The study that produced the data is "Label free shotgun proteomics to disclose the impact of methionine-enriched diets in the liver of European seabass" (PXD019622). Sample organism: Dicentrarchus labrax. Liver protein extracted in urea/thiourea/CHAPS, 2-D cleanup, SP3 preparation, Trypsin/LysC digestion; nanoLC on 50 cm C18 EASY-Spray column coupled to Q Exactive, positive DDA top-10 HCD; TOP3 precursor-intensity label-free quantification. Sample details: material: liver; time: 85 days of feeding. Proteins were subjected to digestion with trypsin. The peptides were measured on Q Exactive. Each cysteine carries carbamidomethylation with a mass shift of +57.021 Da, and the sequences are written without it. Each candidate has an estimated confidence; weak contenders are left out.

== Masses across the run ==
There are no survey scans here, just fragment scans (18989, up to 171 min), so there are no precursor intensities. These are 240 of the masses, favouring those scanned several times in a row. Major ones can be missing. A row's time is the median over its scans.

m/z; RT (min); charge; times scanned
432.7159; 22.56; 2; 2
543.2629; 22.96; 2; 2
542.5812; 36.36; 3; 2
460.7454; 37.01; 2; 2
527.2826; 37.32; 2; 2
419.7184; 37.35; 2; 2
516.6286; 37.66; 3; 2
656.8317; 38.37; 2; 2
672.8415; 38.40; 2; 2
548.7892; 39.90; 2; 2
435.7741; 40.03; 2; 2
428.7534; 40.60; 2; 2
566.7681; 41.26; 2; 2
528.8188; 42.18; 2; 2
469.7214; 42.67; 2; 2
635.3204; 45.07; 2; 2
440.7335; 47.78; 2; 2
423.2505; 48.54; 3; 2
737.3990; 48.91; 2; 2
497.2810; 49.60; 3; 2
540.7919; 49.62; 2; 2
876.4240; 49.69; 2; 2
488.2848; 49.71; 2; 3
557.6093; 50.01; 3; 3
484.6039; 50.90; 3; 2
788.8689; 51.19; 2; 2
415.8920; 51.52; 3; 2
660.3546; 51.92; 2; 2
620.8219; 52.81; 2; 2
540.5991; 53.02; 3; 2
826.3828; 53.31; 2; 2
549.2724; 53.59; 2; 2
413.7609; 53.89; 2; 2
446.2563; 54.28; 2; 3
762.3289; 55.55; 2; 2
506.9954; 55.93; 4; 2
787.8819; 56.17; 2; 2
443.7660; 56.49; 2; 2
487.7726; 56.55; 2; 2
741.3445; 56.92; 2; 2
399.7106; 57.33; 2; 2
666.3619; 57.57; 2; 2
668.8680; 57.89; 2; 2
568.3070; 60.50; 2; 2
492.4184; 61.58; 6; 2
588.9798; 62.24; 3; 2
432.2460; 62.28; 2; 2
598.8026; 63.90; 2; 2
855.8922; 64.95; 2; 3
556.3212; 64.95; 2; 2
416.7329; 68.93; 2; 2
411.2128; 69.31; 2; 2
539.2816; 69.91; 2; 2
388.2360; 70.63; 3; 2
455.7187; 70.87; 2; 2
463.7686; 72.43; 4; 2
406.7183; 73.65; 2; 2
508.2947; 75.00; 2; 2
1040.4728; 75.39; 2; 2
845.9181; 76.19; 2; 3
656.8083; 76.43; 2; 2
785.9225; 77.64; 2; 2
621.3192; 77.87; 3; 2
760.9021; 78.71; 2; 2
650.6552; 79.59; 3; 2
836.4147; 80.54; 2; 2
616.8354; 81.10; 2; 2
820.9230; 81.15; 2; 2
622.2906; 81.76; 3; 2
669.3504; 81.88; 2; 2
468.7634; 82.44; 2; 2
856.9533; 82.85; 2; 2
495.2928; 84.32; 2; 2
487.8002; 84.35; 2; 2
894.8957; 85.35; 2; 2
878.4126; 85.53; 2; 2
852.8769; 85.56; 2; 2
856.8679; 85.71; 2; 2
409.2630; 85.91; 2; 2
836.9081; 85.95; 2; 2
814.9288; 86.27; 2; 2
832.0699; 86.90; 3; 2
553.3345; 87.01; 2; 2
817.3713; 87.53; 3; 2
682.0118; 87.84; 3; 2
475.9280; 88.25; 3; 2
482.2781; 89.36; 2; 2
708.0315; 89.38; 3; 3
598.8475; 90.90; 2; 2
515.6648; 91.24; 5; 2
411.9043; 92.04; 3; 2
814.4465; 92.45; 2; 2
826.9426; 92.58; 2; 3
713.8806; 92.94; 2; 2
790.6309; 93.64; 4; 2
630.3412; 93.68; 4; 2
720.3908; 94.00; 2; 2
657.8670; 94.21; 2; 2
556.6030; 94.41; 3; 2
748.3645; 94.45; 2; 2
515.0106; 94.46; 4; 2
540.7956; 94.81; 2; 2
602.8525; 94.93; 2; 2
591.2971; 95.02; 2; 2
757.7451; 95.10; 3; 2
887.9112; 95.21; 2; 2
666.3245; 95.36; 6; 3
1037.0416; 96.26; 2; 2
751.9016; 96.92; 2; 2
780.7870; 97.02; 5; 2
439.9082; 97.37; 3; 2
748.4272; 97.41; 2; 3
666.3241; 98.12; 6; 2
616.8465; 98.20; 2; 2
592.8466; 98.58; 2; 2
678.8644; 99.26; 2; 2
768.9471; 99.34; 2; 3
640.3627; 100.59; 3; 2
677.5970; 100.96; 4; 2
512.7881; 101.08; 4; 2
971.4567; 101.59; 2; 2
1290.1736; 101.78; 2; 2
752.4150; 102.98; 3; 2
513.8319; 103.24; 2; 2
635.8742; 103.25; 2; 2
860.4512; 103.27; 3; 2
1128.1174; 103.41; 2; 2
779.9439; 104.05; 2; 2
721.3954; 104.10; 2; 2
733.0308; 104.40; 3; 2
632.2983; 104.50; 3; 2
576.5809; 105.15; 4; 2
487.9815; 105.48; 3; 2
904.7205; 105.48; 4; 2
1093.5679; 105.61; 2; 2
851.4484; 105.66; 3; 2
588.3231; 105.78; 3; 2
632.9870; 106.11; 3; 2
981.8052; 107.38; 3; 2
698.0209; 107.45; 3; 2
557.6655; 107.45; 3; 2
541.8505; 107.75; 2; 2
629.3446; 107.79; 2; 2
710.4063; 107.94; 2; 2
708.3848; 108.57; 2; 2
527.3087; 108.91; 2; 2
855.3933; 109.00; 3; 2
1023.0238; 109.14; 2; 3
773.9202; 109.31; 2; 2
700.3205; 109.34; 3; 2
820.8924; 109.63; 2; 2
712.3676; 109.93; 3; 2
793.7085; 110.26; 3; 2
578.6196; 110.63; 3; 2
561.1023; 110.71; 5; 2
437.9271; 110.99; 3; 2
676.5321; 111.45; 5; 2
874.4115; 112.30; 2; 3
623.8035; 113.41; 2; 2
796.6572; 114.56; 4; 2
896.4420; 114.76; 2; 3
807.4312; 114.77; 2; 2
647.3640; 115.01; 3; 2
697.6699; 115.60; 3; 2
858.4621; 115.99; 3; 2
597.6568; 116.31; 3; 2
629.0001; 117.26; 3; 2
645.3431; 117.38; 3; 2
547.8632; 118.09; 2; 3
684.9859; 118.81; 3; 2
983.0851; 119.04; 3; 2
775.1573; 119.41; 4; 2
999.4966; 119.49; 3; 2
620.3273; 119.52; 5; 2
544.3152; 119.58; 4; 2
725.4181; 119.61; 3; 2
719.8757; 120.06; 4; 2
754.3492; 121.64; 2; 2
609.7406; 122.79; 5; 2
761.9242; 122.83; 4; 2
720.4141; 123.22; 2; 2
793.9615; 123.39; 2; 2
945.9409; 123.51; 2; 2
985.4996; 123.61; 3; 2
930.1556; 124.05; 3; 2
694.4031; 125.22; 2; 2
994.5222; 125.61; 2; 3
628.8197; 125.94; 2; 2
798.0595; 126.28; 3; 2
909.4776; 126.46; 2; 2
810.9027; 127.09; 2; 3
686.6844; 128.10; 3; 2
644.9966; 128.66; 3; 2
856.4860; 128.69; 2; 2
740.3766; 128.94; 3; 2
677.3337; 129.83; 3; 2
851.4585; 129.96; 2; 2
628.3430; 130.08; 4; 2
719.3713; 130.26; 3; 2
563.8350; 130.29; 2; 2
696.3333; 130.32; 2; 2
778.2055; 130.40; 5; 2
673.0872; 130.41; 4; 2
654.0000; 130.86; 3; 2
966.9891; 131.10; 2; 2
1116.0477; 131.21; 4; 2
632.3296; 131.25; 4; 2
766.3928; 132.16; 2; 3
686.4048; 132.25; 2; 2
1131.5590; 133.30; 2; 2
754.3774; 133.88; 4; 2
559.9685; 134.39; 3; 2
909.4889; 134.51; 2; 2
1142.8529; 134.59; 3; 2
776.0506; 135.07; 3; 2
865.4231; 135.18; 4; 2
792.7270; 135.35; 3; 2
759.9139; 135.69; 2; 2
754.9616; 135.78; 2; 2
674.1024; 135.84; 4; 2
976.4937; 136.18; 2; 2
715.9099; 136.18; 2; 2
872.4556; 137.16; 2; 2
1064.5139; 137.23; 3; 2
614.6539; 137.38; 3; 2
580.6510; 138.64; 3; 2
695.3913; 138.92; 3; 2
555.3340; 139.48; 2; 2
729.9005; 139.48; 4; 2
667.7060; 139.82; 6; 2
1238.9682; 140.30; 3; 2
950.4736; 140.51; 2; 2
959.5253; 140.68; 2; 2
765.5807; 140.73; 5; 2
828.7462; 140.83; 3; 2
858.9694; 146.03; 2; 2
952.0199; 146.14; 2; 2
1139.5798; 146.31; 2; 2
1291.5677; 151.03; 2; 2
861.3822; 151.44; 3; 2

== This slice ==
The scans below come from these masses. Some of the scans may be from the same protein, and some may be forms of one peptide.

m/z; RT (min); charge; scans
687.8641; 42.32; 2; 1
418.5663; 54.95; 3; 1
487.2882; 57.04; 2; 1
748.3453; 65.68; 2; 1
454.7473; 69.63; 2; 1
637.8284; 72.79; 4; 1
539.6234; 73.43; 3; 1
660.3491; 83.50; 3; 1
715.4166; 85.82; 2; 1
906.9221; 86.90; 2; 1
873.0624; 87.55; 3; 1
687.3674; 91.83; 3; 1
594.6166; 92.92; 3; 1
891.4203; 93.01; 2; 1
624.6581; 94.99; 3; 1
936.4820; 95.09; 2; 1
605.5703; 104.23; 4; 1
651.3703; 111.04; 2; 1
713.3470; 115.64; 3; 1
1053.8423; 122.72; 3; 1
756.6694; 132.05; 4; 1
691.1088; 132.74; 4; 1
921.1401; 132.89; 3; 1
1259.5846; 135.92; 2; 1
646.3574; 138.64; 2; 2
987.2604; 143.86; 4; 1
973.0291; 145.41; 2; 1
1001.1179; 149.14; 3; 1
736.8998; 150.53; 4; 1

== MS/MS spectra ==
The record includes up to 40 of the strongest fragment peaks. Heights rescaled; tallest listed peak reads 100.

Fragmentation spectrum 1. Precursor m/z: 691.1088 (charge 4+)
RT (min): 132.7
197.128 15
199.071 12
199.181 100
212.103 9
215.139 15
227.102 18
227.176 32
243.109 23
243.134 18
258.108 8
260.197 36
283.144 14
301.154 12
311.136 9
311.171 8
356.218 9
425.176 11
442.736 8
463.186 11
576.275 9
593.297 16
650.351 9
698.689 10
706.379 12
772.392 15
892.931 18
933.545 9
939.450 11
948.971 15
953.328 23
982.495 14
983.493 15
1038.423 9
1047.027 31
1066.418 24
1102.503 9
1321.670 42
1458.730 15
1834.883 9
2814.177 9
Best match: ILEAGANPVIGHMHPEIFEIMSDIK (confidence 0.90)
From: Alanine--glyoxylate aminotransferase (A0A8C4I0Z6)
Interpreted peaks:
197.128  int PV
199.181  a2
212.103  int NP
215.139  int LE-CO
227.102  int PE
227.176  b2
243.109  int GAN
243.134  int LE
258.108  int EAG
260.197  y2
311.171  int NPV
356.218  b3
463.186  int GHMH
593.297  y5
706.379  y6
948.971  y16^2
982.495  y8
983.493  y8 isotope
1047.027  y18^2
1321.670  y11
1458.730  y12

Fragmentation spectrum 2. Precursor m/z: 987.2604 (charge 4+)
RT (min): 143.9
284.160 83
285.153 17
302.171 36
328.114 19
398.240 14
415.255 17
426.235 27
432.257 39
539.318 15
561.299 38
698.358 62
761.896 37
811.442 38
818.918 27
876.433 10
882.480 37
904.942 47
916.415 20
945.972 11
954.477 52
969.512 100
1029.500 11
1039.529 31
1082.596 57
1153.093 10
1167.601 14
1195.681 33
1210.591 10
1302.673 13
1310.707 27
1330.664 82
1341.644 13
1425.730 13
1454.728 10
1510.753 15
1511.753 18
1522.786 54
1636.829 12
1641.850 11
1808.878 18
Best match: STLLSTIQEHGYPTINLGIVGDNPDDLLSALHEGISR (confidence 0.99)
From: Gephyrin (A0A8C4EKL2)
Interpreted peaks:
284.160  b3-H2O
285.153  int NLG
302.171  b3
328.114  int PDD
398.240  int INLG
415.255  b4
426.235  int PTIN
432.257  y4
539.318  int PTINL
561.299  y5
698.358  y6
761.896  y14^2
811.442  y7
818.918  y15^2
876.433  y16^2
882.480  y8
904.942  y17^2
945.972  y18-NH3^2
954.477  y18^2
969.512  y9
1039.529  y20^2
1082.596  y10
1153.093  y22^2
1167.601  b11
1195.681  y11
1302.673  a12
1310.707  y12
1330.664  b12
1425.730  y13
1510.753  b14-H2O
1511.753  b14-H2O isotope
1522.786  y14
1636.829  y15
1641.850  b15
1808.878  y17

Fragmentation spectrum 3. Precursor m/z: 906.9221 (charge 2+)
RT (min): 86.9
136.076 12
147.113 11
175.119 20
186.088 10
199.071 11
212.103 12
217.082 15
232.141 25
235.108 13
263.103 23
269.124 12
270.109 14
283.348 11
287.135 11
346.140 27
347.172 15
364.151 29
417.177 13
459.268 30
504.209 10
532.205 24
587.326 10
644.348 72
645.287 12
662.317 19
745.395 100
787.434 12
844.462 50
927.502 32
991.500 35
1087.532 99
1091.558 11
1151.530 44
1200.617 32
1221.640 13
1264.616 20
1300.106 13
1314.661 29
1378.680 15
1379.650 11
Best match: FDTANLCM[Oxidation]VTGGANLGR (confidence 0.99)
From: Ribosomal protein S4 X-linked (rps4x, A0A8P4GPS9)
Interpreted peaks:
175.119  y1
186.088  int AN
199.071  int DT-H2O
217.082  int DT
232.141  y2
235.108  a2
263.103  b2
269.124  int TAN-H2O
287.135  int TAN
346.140  b3-H2O
364.151  b3
417.177  b4-H2O
459.268  y4
532.205  b5-NH3
587.326  y6
644.348  y7
645.287  b6-NH3
662.317  b6
745.395  y8
844.462  y9
927.502  y10-CH4SO
991.500  y10
1087.532  y11-CH4SO
1151.530  y11
1200.617  y12-CH4SO
1264.616  y12
1314.661  y13-CH4SO

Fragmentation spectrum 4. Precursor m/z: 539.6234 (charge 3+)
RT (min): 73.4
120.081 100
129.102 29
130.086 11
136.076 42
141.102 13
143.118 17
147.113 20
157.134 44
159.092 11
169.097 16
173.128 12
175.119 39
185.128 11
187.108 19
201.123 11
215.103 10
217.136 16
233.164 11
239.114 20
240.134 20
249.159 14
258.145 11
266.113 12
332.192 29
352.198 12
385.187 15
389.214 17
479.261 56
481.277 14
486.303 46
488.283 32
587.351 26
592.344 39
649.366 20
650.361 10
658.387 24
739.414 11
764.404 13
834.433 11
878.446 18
Best match: AITHLNNNFLFGQK (confidence 0.99)
From: a variant or close relative of RRM domain-containing protein (LOC127362630, A0A8C4HIL3)
Interpreted peaks:
120.081  Imm-F
129.102  y1-H2O
130.086  y1-NH3
147.113  y1
157.134  a2
185.128  b2
239.114  int TH
240.134  y4^2
258.145  y2-NH3
332.192  y3
352.198  int ITH
479.261  y4
592.344  y5
650.361  b6
739.414  y6
764.404  b7
878.446  b8

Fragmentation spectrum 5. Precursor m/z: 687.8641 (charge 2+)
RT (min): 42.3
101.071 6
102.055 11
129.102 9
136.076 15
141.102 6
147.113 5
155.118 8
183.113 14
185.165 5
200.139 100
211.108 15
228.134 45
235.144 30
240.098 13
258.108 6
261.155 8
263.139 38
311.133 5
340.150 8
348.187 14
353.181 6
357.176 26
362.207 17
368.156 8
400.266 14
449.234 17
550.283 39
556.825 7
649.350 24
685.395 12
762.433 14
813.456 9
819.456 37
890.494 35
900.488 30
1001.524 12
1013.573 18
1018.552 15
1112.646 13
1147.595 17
Best match: NLEQAGLVTTSNK (confidence 0.99)
From: IQ motif containing GTPase activating protein 2 (iqgap2, A0A8C4IQQ0)
Interpreted peaks:
101.071  Imm-Q
102.055  Imm-E
129.102  y1-H2O
147.113  y1
200.139  a2
211.108  b2-NH3
228.134  b2
240.098  int EQ-H2O
258.108  int EQ
261.155  y2
340.150  b3-NH3
348.187  y3
357.176  b3
449.234  y4
550.283  y5
649.350  y6
762.433  y7
819.456  y8
890.494  y9
1001.524  y10-NH3
1018.552  y10
1147.595  y11

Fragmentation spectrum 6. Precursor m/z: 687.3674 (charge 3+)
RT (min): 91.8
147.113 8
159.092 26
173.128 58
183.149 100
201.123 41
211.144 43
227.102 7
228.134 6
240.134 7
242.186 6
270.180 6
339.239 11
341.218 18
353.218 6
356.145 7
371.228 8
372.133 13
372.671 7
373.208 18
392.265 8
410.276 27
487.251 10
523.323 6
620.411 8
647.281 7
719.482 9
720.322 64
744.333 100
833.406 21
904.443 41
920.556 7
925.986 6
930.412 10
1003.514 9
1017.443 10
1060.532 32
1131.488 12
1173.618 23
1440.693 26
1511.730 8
Best match: no peptide assigned

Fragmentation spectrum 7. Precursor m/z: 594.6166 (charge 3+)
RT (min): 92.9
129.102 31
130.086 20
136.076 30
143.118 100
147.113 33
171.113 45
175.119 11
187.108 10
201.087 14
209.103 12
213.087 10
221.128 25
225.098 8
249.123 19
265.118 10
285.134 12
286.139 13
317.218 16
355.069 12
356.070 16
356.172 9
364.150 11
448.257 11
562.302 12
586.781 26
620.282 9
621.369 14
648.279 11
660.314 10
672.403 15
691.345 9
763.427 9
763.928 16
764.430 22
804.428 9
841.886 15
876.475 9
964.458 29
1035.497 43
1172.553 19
Best match: VAEYFHACLENMGLK (confidence 0.99)
From: Alanine--glyoxylate aminotransferase (A0A8C4I0Z6)
Interpreted peaks:
129.102  y1-H2O
130.086  y1-NH3
136.076  Imm-Y
143.118  a2
147.113  y1
171.113  b2
201.087  int AE
209.103  int HA
285.134  int FH
317.218  y3
356.172  int FHA
364.150  int AEY
448.257  y4
562.302  y5
586.781  y10^2
660.314  y11^2
691.345  y6
804.428  y7
841.886  y14^2
964.458  y8
1035.497  y9
1172.553  y10

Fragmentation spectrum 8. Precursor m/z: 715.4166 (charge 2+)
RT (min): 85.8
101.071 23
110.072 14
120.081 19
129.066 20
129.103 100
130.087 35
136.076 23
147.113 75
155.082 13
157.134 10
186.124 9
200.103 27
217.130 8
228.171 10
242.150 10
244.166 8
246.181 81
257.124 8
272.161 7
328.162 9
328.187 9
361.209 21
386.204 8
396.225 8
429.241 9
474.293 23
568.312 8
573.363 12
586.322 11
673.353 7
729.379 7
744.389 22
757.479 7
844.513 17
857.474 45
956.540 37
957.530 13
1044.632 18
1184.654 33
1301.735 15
Best match: KGAESLSALVLDVK (confidence 0.99)
From: Thymidine phosphorylase (A0A8P4GJB3)
Interpreted peaks:
101.071  int GA-CO
129.066  int GA
129.103  y1-H2O
130.087  y1-NH3
147.113  y1
186.124  b2
228.171  y2-H2O
246.181  y2
272.161  int LSA
328.187  int VLD
361.209  y3
386.204  b4
429.241  b9^2
474.293  y4
568.312  b6-H2O
573.363  y5
586.322  b6
673.353  b7
744.389  b8
757.479  y7
844.513  y8
857.474  b9
956.540  b10
1044.632  y10
1184.654  b12
1301.735  y13

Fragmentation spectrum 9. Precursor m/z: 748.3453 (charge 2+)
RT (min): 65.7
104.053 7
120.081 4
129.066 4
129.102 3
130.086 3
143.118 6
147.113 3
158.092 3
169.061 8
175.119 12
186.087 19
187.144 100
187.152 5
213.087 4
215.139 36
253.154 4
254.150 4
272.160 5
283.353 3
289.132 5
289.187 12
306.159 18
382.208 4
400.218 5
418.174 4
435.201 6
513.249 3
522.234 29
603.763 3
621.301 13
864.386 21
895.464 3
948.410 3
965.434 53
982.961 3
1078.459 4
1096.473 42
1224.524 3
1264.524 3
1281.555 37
Best match: TLGQMTDQVSEMR (confidence 0.99)
From: Vinculin (LOC127373107, A0A8P4KPX5)
Interpreted peaks:
104.053  Imm-M
158.092  y1-NH3
175.119  y1
186.087  int GQ
187.144  a2
215.139  b2
254.150  b3-H2O
272.160  b3
289.132  y2-NH3
306.159  y2
382.208  b4-H2O
400.218  b4
418.174  y3-NH3
435.201  y3
513.249  b5-H2O
522.234  y4
603.763  y10-H2O^2
621.301  y5
864.386  y7
948.410  y8-NH3
965.434  y8
1078.459  y9-H2O
1096.473  y9
1224.524  y10
1264.524  y11-NH3
1281.555  y11

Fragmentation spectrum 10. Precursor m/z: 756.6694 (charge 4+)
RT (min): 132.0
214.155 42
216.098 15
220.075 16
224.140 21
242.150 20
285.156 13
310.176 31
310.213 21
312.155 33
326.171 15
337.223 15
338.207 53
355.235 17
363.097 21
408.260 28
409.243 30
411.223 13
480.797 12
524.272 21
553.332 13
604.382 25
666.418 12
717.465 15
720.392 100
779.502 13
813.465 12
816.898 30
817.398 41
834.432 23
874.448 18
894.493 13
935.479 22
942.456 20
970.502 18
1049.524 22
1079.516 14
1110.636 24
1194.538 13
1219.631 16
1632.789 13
Best match: QLLAPVIKDIIEDKN[Deamidated]LGINTNPVDVYK (confidence 0.80); or QLLAPVIKDIIEDKNLGINTNPVDVYK picked at isotope +1 (confidence 0.05)
From: IQ motif containing GTPase activating protein 2 (iqgap2, A0A8C4IQQ0)
Interpreted peaks (best match):
214.155  a2
216.098  int NT
224.140  b2-H2O
242.150  b2
285.156  int GIN
310.176  y2
310.213  int PVI
312.155  int PVD
337.223  b3-H2O
338.207  b3-NH3
355.235  b3
408.260  b4-H2O
409.243  y3
411.223  int PVDV
480.797  b9-H2O^2
524.272  y4
553.332  int PVIKD
604.382  b6-H2O
666.418  int PVIKDI
717.465  b7-H2O
720.392  y6
834.432  y7
935.479  y8
1049.524  y9
1219.631  y11

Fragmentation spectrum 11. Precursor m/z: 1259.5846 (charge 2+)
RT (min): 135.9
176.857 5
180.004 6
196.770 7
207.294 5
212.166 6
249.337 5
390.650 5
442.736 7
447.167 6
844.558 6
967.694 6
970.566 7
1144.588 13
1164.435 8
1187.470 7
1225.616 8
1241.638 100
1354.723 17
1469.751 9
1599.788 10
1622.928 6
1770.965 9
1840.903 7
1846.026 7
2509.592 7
Best match: WMEACLEEDLPPTTELEEGLR (confidence 0.85)
From: IQ motif containing GTPase activating protein 2 (iqgap2, A0A8C4IQQ0)
Interpreted peaks:
447.167  b3
1144.588  y10
1164.435  b9
1241.638  y11
1354.723  y12
1469.751  y13

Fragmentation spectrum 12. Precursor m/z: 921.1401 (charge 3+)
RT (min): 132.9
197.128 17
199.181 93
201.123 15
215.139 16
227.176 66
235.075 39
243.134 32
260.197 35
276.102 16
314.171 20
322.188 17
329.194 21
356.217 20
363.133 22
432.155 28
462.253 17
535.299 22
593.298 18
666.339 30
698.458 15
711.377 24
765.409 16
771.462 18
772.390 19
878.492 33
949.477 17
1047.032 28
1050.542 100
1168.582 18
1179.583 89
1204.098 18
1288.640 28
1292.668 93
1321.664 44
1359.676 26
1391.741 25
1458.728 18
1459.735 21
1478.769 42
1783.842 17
The same neutral mass as scan 1, in a different charge state and at about the same time. The peaks in common include that scan's b2, b3, y2, y5, y11, y12 and y18^2.
Best match: ILEAGANPVIGHMHPEIFEIMSDIK (confidence 0.90)
From: Alanine--glyoxylate aminotransferase (A0A8C4I0Z6)
Interpreted peaks:
199.181  a2
227.176  b2
260.197  y2
314.171  int LEA
356.217  b3
462.253  y4
593.298  y5
1047.032  y18^2
1321.664  y11
1458.728  y12
1459.735  y12 isotope
1783.842  y15

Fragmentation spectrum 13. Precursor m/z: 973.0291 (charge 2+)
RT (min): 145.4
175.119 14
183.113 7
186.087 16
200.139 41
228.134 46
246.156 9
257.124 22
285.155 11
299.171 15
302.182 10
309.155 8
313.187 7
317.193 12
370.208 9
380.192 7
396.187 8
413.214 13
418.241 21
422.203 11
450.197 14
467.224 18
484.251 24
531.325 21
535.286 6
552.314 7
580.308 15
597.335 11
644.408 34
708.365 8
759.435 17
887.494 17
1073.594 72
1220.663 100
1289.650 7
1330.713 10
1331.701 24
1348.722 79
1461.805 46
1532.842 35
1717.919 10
Best match: NLGQALQFVSQDILTAAR (confidence 0.99)
From: Collagen type VI alpha 3 chain (A0A8C4H2E7)
Interpreted peaks:
175.119  y1
186.087  int GQ
200.139  a2
228.134  b2
246.156  y2
257.124  int GQA
285.155  b3
299.171  int LGQ
313.187  int QAL
317.193  y3
370.208  int LGQA
396.187  b4-NH3
413.214  b4
418.241  y4
467.224  b5-NH3
484.251  b5
531.325  y5
580.308  b6-NH3
597.335  b6
644.408  y6
708.365  b7-NH3
759.435  y7
887.494  y8
1073.594  y10
1220.663  y11
1330.713  y12-H2O
1331.701  y12-NH3
1348.722  y12
1461.805  y13
1532.842  y14
1717.919  y16

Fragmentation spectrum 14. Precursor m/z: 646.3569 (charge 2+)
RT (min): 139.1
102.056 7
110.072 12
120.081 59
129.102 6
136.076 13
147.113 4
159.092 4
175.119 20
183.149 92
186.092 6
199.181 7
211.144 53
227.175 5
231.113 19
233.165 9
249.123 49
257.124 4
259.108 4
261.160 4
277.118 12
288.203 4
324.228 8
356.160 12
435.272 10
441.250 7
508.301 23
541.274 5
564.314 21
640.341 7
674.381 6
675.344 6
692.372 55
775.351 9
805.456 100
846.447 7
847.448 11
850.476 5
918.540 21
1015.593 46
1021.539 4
Best match: EFPIIQEFIR (confidence 0.99)
From: Collagen type VI alpha 3 chain (A0A8C4H2E7)
Interpreted peaks:
102.056  a1
120.081  Imm-F
175.119  y1
183.149  int PI-CO
199.181  int II-CO
211.144  int PI
227.175  int II
233.165  int FI-CO
249.123  a2
259.108  b2-H2O
261.160  int FI
277.118  b2
288.203  y2
324.228  int PII
356.160  b3-H2O
435.272  y3
508.301  y8^2
564.314  y4
675.344  y5-NH3
692.372  y5
805.456  y6
918.540  y7
1015.593  y8

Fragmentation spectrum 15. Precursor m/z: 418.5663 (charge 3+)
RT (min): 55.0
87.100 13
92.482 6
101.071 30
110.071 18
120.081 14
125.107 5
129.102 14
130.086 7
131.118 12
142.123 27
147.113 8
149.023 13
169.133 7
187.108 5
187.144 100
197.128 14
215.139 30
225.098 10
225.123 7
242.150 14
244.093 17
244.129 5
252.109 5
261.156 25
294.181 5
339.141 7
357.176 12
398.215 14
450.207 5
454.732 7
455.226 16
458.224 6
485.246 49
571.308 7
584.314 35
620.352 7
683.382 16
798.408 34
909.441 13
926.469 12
Best match: ITLQDVVSHNK (confidence 0.99)
From: IQ motif containing GTPase activating protein 2 (iqgap2, A0A8C4IQQ0)
Interpreted peaks:
101.071  Imm-Q
110.071  Imm-H
129.102  y1-H2O
130.086  y1-NH3
147.113  y1
187.108  int VS
187.144  a2
197.128  b2-H2O
215.139  b2
225.098  int SH
242.150  int LQ
244.093  int QD
244.129  y2-NH3
252.109  int HN
261.156  y2
339.141  int SHN
357.176  int LQD
398.215  y3
454.732  y8-H2O^2
455.226  y8-NH3^2
458.224  int TLQD
485.246  y4
571.308  b5
584.314  y5
683.382  y6
798.408  y7
909.441  y8-NH3
926.469  y8

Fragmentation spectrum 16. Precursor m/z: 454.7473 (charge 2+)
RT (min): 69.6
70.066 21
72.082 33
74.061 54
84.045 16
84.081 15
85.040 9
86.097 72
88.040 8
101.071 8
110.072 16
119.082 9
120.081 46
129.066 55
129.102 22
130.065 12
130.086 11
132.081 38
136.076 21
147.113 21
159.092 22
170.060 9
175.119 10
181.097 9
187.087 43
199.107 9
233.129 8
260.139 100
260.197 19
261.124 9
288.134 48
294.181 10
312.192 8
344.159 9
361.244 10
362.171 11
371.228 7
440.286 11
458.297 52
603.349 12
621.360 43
Best match: TWYPTLK (confidence 0.99)
From: Translocator protein (tspo, A0A8P4GKR2)
Interpreted peaks:
70.066  Imm-P
74.061  a1
84.081  Imm-K-NH3
86.097  Imm-L/I
129.102  y1-H2O
130.086  y1-NH3
136.076  Imm-Y
147.113  y1
159.092  Imm-W
181.097  int PT-H2O
199.107  int PT
233.129  int YP-CO
260.139  a2
260.197  y2
261.124  int YP
288.134  b2
294.181  int PTL-H2O
312.192  int PTL
344.159  int YPT-H2O
361.244  y3
362.171  int YPT
440.286  y4-H2O
458.297  y4
603.349  y5-H2O
621.360  y5

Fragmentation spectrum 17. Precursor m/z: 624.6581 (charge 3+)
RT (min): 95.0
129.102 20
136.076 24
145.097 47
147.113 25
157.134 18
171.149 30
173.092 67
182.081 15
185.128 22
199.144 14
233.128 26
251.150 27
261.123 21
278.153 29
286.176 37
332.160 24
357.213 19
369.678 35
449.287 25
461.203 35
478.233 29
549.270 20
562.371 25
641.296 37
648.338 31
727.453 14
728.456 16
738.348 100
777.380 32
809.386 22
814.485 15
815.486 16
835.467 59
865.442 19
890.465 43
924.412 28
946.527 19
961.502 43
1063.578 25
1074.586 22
Best match: VVIHLTDGLDAPYAEMK (confidence 0.99)
From: Collagen type VI alpha 3 chain (A0A8C4H2E7)
Interpreted peaks:
129.102  y1-H2O
136.076  Imm-Y
147.113  y1
171.149  a2
199.144  b2
251.150  int IH
261.123  y2-NH3
278.153  y2
332.160  int APY
369.678  y6^2
449.287  b4
461.203  y4-NH3
478.233  y4
562.371  b5
641.296  y5
738.348  y6
809.386  y7
835.467  b8
924.412  y8
1063.578  b10

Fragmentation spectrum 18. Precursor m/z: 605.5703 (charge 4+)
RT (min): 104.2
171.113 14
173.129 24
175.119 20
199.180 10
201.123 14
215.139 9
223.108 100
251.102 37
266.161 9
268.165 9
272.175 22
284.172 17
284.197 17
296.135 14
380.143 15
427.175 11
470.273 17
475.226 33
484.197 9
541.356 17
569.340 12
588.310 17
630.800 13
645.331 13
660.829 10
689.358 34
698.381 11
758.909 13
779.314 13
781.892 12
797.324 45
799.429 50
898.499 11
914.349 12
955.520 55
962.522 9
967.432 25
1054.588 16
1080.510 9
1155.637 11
Best match: GTHMGPSEIGLLATVGVTEVSVHK (confidence 0.99)
From: Gephyrin (A0A8C4EKL2)
Interpreted peaks:
266.161  y2-H2O
284.172  y2
284.197  int IGL
296.135  b3
427.175  b4
470.273  y4
484.197  b5
569.340  y5
698.381  y6
779.314  b8-H2O
797.324  b8
799.429  y7
898.499  y8
955.520  y9
967.432  b10
1054.588  y10
1080.510  b11
1155.637  y11

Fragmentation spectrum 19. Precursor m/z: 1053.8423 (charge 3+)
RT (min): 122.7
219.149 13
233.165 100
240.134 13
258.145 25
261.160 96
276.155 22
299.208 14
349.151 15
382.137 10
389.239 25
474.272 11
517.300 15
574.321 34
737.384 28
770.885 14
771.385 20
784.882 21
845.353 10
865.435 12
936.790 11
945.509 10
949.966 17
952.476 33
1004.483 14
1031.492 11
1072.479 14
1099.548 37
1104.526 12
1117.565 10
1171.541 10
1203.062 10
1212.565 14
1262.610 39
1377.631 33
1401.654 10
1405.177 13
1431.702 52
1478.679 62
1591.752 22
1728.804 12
Best match: IFVGGLKDDIEEDHLTDYFSQYGQIEK (confidence 0.99)
From: RRM domain-containing protein (A0A8C4DCM2)
Interpreted peaks:
233.165  a2
258.145  y2-H2O
261.160  b2
276.155  y2
299.208  int GLK
349.151  int QYG
382.137  int EDH
389.239  y3
474.272  b5
517.300  y4
574.321  y5
737.384  y6
784.882  b14^2
865.435  y7
945.509  b9
952.476  y8
1099.548  y9
1104.526  b19^2
1203.062  b21-H2O^2
1262.610  y10
1377.631  y11
1431.702  b13
1478.679  y12
1591.752  y13
1728.804  y14

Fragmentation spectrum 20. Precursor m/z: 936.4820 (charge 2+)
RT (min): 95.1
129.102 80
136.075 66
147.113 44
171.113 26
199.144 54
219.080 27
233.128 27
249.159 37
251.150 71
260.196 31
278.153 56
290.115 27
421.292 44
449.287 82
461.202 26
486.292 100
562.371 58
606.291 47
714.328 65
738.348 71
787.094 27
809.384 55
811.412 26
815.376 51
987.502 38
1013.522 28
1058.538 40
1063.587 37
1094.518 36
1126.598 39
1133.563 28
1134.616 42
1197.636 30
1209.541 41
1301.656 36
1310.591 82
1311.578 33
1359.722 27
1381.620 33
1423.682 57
Same neutral mass as scan 17, in a different charge state and at about the same time. The peaks in common include scan 17's b2, b4, b5, b10, y1, y2, y6 and y7.
Best match: VVIHLTDGLDAPYAEMK (confidence 0.99)
From: Collagen type VI alpha 3 chain (A0A8C4H2E7)
Interpreted peaks:
129.102  y1-H2O
136.075  Imm-Y
147.113  y1
171.113  int GL
199.144  b2
251.150  int IH
278.153  y2
421.292  a4
449.287  b4
461.202  y4-NH3
562.371  b5
738.348  y6
809.384  y7
1063.587  b10
1094.518  y10
1134.616  b11
1209.541  y11
1310.591  y12
1423.682  y13

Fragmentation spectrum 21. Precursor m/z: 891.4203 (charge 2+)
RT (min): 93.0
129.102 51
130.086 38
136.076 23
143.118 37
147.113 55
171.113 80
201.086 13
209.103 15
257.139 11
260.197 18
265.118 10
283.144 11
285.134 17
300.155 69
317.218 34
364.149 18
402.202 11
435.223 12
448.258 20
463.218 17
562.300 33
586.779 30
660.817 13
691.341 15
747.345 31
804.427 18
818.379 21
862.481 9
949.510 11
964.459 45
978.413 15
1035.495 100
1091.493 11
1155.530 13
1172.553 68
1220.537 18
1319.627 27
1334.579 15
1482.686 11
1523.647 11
The same neutral mass as scan 7, in a different charge state and at about the same time. Recurring here: scan 7's y4, y5, y6, y7, y8, y9, y10 and y10^2.
Best match: VAEYFHACLENMGLK (confidence 0.99)
From: Alanine--glyoxylate aminotransferase (A0A8C4I0Z6)
Interpreted peaks:
129.102  y1-H2O
130.086  y1-NH3
136.076  Imm-Y
143.118  a2
147.113  y1
171.113  b2
201.086  int AE
209.103  int HA
257.139  int FH-CO
260.197  y2
285.134  int FH
300.155  b3
317.218  y3
364.149  int AEY
435.223  a4
448.258  y4
463.218  b4
562.300  y5
586.779  y10^2
691.341  y6
747.345  b6
804.427  y7
818.379  b7
964.459  y8
978.413  b8
1035.495  y9
1091.493  b9
1155.530  y10-NH3
1172.553  y10
1220.537  b10
1319.627  y11
1334.579  b11
1482.686  y12

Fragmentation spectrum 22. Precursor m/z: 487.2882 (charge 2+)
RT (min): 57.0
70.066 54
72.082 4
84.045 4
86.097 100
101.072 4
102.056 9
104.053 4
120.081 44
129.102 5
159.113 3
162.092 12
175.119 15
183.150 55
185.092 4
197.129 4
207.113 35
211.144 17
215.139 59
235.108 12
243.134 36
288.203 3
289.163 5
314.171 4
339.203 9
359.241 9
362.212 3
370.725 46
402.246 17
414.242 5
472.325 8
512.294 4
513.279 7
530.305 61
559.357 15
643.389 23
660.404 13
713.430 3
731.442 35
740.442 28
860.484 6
Best match: LEATSLALR (confidence 0.99)
From: IQ motif containing GTPase activating protein 2 (iqgap2, A0A8C4IQQ0)
Interpreted peaks:
84.045  Imm-E-H2O
86.097  Imm-L/I
102.056  Imm-E
175.119  y1
215.139  a2
243.134  b2
288.203  y2
314.171  b3
359.241  y3
472.325  y4
559.357  y5
660.404  y6
713.430  y7-H2O
731.442  y7
860.484  y8
Likely co-fragmented peptide: FSPIQINR (2+, m/z 487.77): b2 235.108, y2 289.163, y3 402.246, y4 530.305, y5 643.389, y6 740.442

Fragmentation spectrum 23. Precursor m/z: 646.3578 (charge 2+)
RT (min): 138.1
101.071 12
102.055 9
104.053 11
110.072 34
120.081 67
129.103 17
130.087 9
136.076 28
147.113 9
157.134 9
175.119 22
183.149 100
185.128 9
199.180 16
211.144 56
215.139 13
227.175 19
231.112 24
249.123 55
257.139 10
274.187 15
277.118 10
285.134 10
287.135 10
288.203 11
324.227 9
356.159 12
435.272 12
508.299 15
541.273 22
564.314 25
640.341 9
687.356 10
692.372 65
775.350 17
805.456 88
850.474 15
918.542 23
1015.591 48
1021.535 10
Same precursor as scan 14. Recurring here: that scan's y2, y3, y4, y5, y6, y7, y8 and y8^2.
Best match: EFPIIQEFIR (confidence 0.99)
From: Collagen type VI alpha 3 chain (A0A8C4H2E7)
Interpreted peaks:
101.071  Imm-Q
102.055  a1
120.081  Imm-F
175.119  y1
183.149  int PI-CO
199.180  int II-CO
211.144  int PI
227.175  int II
249.123  a2
277.118  b2
288.203  y2
324.227  int PII
356.159  b3-H2O
435.272  y3
508.299  y8^2
564.314  y4
692.372  y5
805.456  y6
918.542  y7
1015.591  y8

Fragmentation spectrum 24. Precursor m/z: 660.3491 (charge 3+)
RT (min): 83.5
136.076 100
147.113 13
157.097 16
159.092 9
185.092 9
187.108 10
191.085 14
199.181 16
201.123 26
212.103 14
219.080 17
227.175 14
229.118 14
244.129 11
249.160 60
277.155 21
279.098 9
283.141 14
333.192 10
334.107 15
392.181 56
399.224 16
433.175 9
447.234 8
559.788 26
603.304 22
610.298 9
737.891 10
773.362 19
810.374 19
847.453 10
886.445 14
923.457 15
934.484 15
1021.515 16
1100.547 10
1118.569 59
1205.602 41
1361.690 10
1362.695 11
Best match: LYDILGVSPSSSENELKK (confidence 0.99)
From: DnaJ homolog subfamily A member 2 (dnaja2a, A0A8C4F5Q2)
Interpreted peaks:
136.076  Imm-Y
147.113  y1
157.097  int GV
185.092  int SP
187.108  int VS
199.181  int IL-CO
201.123  int DI-CO
227.175  int IL
229.118  int DI
244.129  int GVS
249.160  a2
277.155  b2
279.098  int YD
392.181  b3
399.224  int DILG
559.788  y10^2
603.304  y11^2
737.891  y14^2
847.453  y7
934.484  y8
1021.515  y9
1118.569  y10
1205.602  y11
1361.690  y13
1362.695  y13 isotope
Likely co-fragmented peptide: M[Oxidation]ADVIYYNWK (2+, m/z 659.81): b2 219.080, y2 333.192, b3 334.107, b4 433.175, y3 447.234, y4 610.298, y5 773.362, y6 886.445, y8 1100.547

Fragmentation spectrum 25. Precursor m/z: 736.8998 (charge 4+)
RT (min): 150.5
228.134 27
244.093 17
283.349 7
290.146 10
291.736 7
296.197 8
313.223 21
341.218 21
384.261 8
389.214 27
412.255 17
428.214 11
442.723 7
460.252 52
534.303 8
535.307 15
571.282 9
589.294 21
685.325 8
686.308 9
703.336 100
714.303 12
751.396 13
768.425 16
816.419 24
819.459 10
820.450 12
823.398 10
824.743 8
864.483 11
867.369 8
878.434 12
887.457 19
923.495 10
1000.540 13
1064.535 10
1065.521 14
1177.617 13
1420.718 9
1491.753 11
Best match: IGGILANELSVDEAALHAAVIAINEAVDR (confidence 0.90)
From: IQ motif containing GTPase activating protein 2 (iqgap2, A0A8C4IQQ0)
Interpreted peaks:
228.134  b3
244.093  int NE
290.146  y2
313.223  a4
341.218  b4
389.214  y3
412.255  int ILAN
428.214  int LANE
460.252  y4
571.282  y5-H2O
589.294  y5
685.325  y6-H2O
686.308  y6-NH3
703.336  y6
751.396  b8-NH3
768.425  b8
816.419  y7
864.483  b9-NH3
887.457  y8
923.495  b19^2
1000.540  y9

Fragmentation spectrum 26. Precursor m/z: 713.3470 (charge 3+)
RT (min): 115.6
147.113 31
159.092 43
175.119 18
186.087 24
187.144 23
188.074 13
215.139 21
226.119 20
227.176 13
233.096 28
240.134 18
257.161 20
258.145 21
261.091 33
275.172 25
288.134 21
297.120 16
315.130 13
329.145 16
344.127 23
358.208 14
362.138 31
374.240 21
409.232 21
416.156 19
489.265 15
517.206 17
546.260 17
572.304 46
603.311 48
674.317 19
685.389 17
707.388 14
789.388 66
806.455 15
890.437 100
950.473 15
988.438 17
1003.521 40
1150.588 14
Best match: METLAQGQEFLTWNDVQK (confidence 0.99)
From: IQ motif containing GTPase activating protein 2 (iqgap2, A0A8C4IQQ0)
Interpreted peaks:
147.113  y1
159.092  Imm-W
186.087  int QG
187.144  int TL-CO
215.139  int TL
233.096  a2
257.161  y2-H2O
258.145  y2-NH3
261.091  b2
275.172  y2
288.134  int TW
297.120  int GQE-H2O
315.130  int GQE
329.145  int NDV
344.127  b3-H2O
362.138  b3
374.240  y3
416.156  int WND
489.265  y4
517.206  int TWND
546.260  b5
603.311  y5
674.317  b6
789.388  y6
890.437  y7
988.438  b9
1003.521  y8
1150.588  y9

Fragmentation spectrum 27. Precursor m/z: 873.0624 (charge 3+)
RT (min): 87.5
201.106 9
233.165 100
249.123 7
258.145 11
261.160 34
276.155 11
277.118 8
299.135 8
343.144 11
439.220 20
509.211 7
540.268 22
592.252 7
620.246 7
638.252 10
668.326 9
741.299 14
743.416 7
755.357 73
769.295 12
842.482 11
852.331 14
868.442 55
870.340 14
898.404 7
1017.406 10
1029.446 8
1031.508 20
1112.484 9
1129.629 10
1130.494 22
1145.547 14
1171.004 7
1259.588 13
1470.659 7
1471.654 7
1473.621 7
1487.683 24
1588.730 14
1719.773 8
Best match: LFEGENAHMTPMNNYISQTYEK (confidence 0.99)
From: IQ motif containing GTPase activating protein 2 (iqgap2, A0A8C4IQQ0)
Interpreted peaks:
233.165  a2
249.123  int FE-CO
258.145  y2-H2O
261.160  b2
276.155  y2
277.118  int FE
343.144  int PMN
439.220  y3
540.268  y4
620.246  int PMNNY
668.326  y5
755.357  y6
868.442  y7
898.404  b8
1029.446  b9
1031.508  y8
1112.484  b10-H2O
1130.494  b10
1145.547  y9
1259.588  y10
1470.659  y12-NH3
1471.654  y12-NH3 isotope
1487.683  y12
1588.730  y13
1719.773  y14

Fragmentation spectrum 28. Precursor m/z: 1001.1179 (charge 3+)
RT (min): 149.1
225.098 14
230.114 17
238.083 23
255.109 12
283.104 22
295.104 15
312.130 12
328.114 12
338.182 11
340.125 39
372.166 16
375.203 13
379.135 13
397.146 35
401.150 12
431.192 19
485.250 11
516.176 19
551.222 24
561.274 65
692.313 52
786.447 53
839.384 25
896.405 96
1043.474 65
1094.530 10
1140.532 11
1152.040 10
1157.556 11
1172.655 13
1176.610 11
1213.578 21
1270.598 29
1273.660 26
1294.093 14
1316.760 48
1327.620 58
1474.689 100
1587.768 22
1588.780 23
Best match: EGGGGGPGMDDIFSHIFGGGLFGFMGGQGSR (confidence 0.90)
From: DnaJ homolog subfamily A member 2 (dnaja2a, A0A8C4F5Q2)
Interpreted peaks:
225.098  int SH
283.104  b4-H2O
338.182  int SHI
340.125  b5-H2O
372.166  int FSH
375.203  int IFGG
397.146  b6-H2O
401.150  int PGMD
485.250  int IFSH
516.176  int PGMDD
551.222  b8-H2O
561.274  y6
692.313  y7
839.384  y8
896.405  y9
1043.474  y10
1213.578  y12
1270.598  y13
1294.093  y25^2
1327.620  y14
1474.689  y15
1587.768  y16
1588.780  y16 isotope

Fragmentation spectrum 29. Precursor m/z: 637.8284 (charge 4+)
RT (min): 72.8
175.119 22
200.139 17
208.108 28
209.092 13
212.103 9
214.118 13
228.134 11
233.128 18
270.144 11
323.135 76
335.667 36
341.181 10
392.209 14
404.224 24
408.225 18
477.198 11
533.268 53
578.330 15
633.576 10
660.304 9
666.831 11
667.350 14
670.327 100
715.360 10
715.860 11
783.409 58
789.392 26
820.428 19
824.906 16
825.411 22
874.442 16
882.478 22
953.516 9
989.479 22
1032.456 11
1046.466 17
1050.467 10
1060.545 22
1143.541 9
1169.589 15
Best match: QPNLADRPNLPYTDAVIHETQR (confidence 0.90)
From: a variant or close relative of Cytochrome P450, family 2, subfamily N, polypeptide 13 (A0A8C4EUE6)
Interpreted peaks:
175.119  y1
200.139  int NL-CO
208.108  b2-H2O
209.092  b2-NH3
212.103  int PN
228.134  int NL
323.135  b3-NH3
335.667  y5^2
392.209  y6^2
404.224  y3
477.198  int PYTD
533.268  y4
633.576  prec-NH3^4
666.831  y11^2
667.350  int PNLADR
670.327  y5
715.360  y12^2
715.860  y12^2 isotope
783.409  y6
789.392  b14-H2O^2
824.906  b15-H2O^2
825.411  b15-H2O^2 isotope
882.478  y7
953.516  y8
989.479  b9-NH3
1169.589  y10

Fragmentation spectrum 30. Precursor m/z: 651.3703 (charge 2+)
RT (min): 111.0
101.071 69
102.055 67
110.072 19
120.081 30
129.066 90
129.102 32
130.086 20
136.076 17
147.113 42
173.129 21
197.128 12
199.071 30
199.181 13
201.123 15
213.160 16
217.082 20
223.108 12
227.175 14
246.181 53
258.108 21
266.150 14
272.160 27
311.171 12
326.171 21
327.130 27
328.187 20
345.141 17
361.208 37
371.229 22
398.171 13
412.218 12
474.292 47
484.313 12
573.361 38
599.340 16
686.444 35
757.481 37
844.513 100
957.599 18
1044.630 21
Against scan 8, the neutral mass is about 128.09 Da lighter. Recurring here: scan 8's y1, y2, y3, y4, y5, y7, y8 and y10. Moved by the same mass: that scan's b4 to 258.108 (b3 here).
Best match: GAESLSALVLDVK (confidence 0.99)
From: Thymidine phosphorylase (A0A8P4GJB3)
Interpreted peaks:
101.071  a2
102.055  Imm-E
129.066  b2
129.102  y1-H2O
130.086  y1-NH3
147.113  y1
173.129  int SL-CO
199.071  int ES-H2O
201.123  int SL
213.160  int LV
217.082  int ES
246.181  y2
258.108  b3
272.160  int LSA
327.130  b4-H2O
328.187  int VLD
345.141  b4
361.208  y3
371.229  int SALV
474.292  y4
573.361  y5
686.444  y6
757.481  y7
844.513  y8
957.599  y9
1044.630  y10

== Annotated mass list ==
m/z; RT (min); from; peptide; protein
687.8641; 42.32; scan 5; NLEQAGLVTTSNK; iqgap2
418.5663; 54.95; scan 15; ITLQDVVSHNK; iqgap2
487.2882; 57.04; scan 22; LEATSLALR; iqgap2
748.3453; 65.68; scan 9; TLGQMTDQVSEMR; Vinculin (A0A8P4KPX5)
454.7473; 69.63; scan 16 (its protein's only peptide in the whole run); TWYPTLK; tspo (rests on one peptide)
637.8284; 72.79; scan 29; QPNLADRPNLPYTDAVIHETQR; a variant or close relative of Cytochrome P450, family 2, subfamily N, polypeptide 13 (A0A8C4EUE6)
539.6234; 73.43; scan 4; AITHLNNNFLFGQK; a variant or close relative of RRM domain-containing protein (A0A8C4HIL3)
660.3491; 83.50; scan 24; LYDILGVSPSSSENELKK; dnaja2a
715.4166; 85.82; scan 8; KGAESLSALVLDVK; Thymidine phosphorylase (A0A8P4GJB3)
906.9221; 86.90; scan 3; FDTANLCM[Oxidation]VTGGANLGR; rps4x
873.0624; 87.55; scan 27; LFEGENAHMTPMNNYISQTYEK; iqgap2
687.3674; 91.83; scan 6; not assigned; -
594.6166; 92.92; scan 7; VAEYFHACLENMGLK; Alanine--glyoxylate aminotransferase (A0A8C4I0Z6)
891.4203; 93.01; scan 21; VAEYFHACLENMGLK; Alanine--glyoxylate aminotransferase (A0A8C4I0Z6)
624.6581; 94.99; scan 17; VVIHLTDGLDAPYAEMK; Collagen type VI alpha 3 chain (A0A8C4H2E7)
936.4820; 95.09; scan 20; VVIHLTDGLDAPYAEMK; Collagen type VI alpha 3 chain (A0A8C4H2E7)
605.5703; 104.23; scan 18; GTHMGPSEIGLLATVGVTEVSVHK; Gephyrin (A0A8C4EKL2)
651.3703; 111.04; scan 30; GAESLSALVLDVK; Thymidine phosphorylase (A0A8P4GJB3)
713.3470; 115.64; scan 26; METLAQGQEFLTWNDVQK; iqgap2
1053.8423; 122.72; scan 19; IFVGGLKDDIEEDHLTDYFSQYGQIEK; RRM domain-containing protein (A0A8C4DCM2)
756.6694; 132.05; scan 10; QLLAPVIKDIIEDKN[Deamidated]LGINTNPVDVYK (uncertain); iqgap2
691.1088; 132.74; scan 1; ILEAGANPVIGHMHPEIFEIMSDIK; Alanine--glyoxylate aminotransferase (A0A8C4I0Z6)
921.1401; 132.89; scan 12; ILEAGANPVIGHMHPEIFEIMSDIK; Alanine--glyoxylate aminotransferase (A0A8C4I0Z6)
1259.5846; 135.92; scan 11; WMEACLEEDLPPTTELEEGLR; iqgap2
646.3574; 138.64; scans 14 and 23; EFPIIQEFIR; Collagen type VI alpha 3 chain (A0A8C4H2E7)
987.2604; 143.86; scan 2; STLLSTIQEHGYPTINLGIVGDNPDDLLSALHEGISR; Gephyrin (A0A8C4EKL2)
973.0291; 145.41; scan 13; NLGQALQFVSQDILTAAR; Collagen type VI alpha 3 chain (A0A8C4H2E7)
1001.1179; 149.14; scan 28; EGGGGGPGMDDIFSHIFGGGLFGFMGGQGSR; dnaja2a
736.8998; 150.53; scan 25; IGGILANELSVDEAALHAAVIAINEAVDR; iqgap2

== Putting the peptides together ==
- Scans 1, 7, 12 and 21: 2 peptides of Alanine--glyoxylate aminotransferase (A0A8C4I0Z6). These scans cover residues 63-87 and 321-335 of its 419 residues.
- Scans 2 and 18: 2 peptides of Gephyrin (A0A8C4EKL2). These scans cover residues 545-568 and 599-635 of its 840 residues.
- Scans 5, 10, 11, 15, 22, 25, 26 and 27: 8 peptides of IQ motif containing GTPase activating protein 2 (iqgap2, A0A8C4IQQ0). These scans cover residues 50-70, 199-227, 505-522, 933-943, 1077-1103, 1138-1146, 1247-1268 and 1470-1482 of its 1664 residues.
- Scans 8 and 30: 2 peptides of Thymidine phosphorylase (A0A8P4GJB3). These scans cover residues 189-202 of its 449 residues.
- Scans 13, 14, 17, 20 and 23: 3 peptides of Collagen type VI alpha 3 chain (A0A8C4H2E7). These scans cover residues 851-860, 915-932 and 1757-1773 of its 2961 residues.
- Scans 24 and 28: 2 peptides of DnaJ homolog subfamily A member 2 (dnaja2a, A0A8C4F5Q2). These scans cover residues 9-26 and 87-117 of its 424 residues.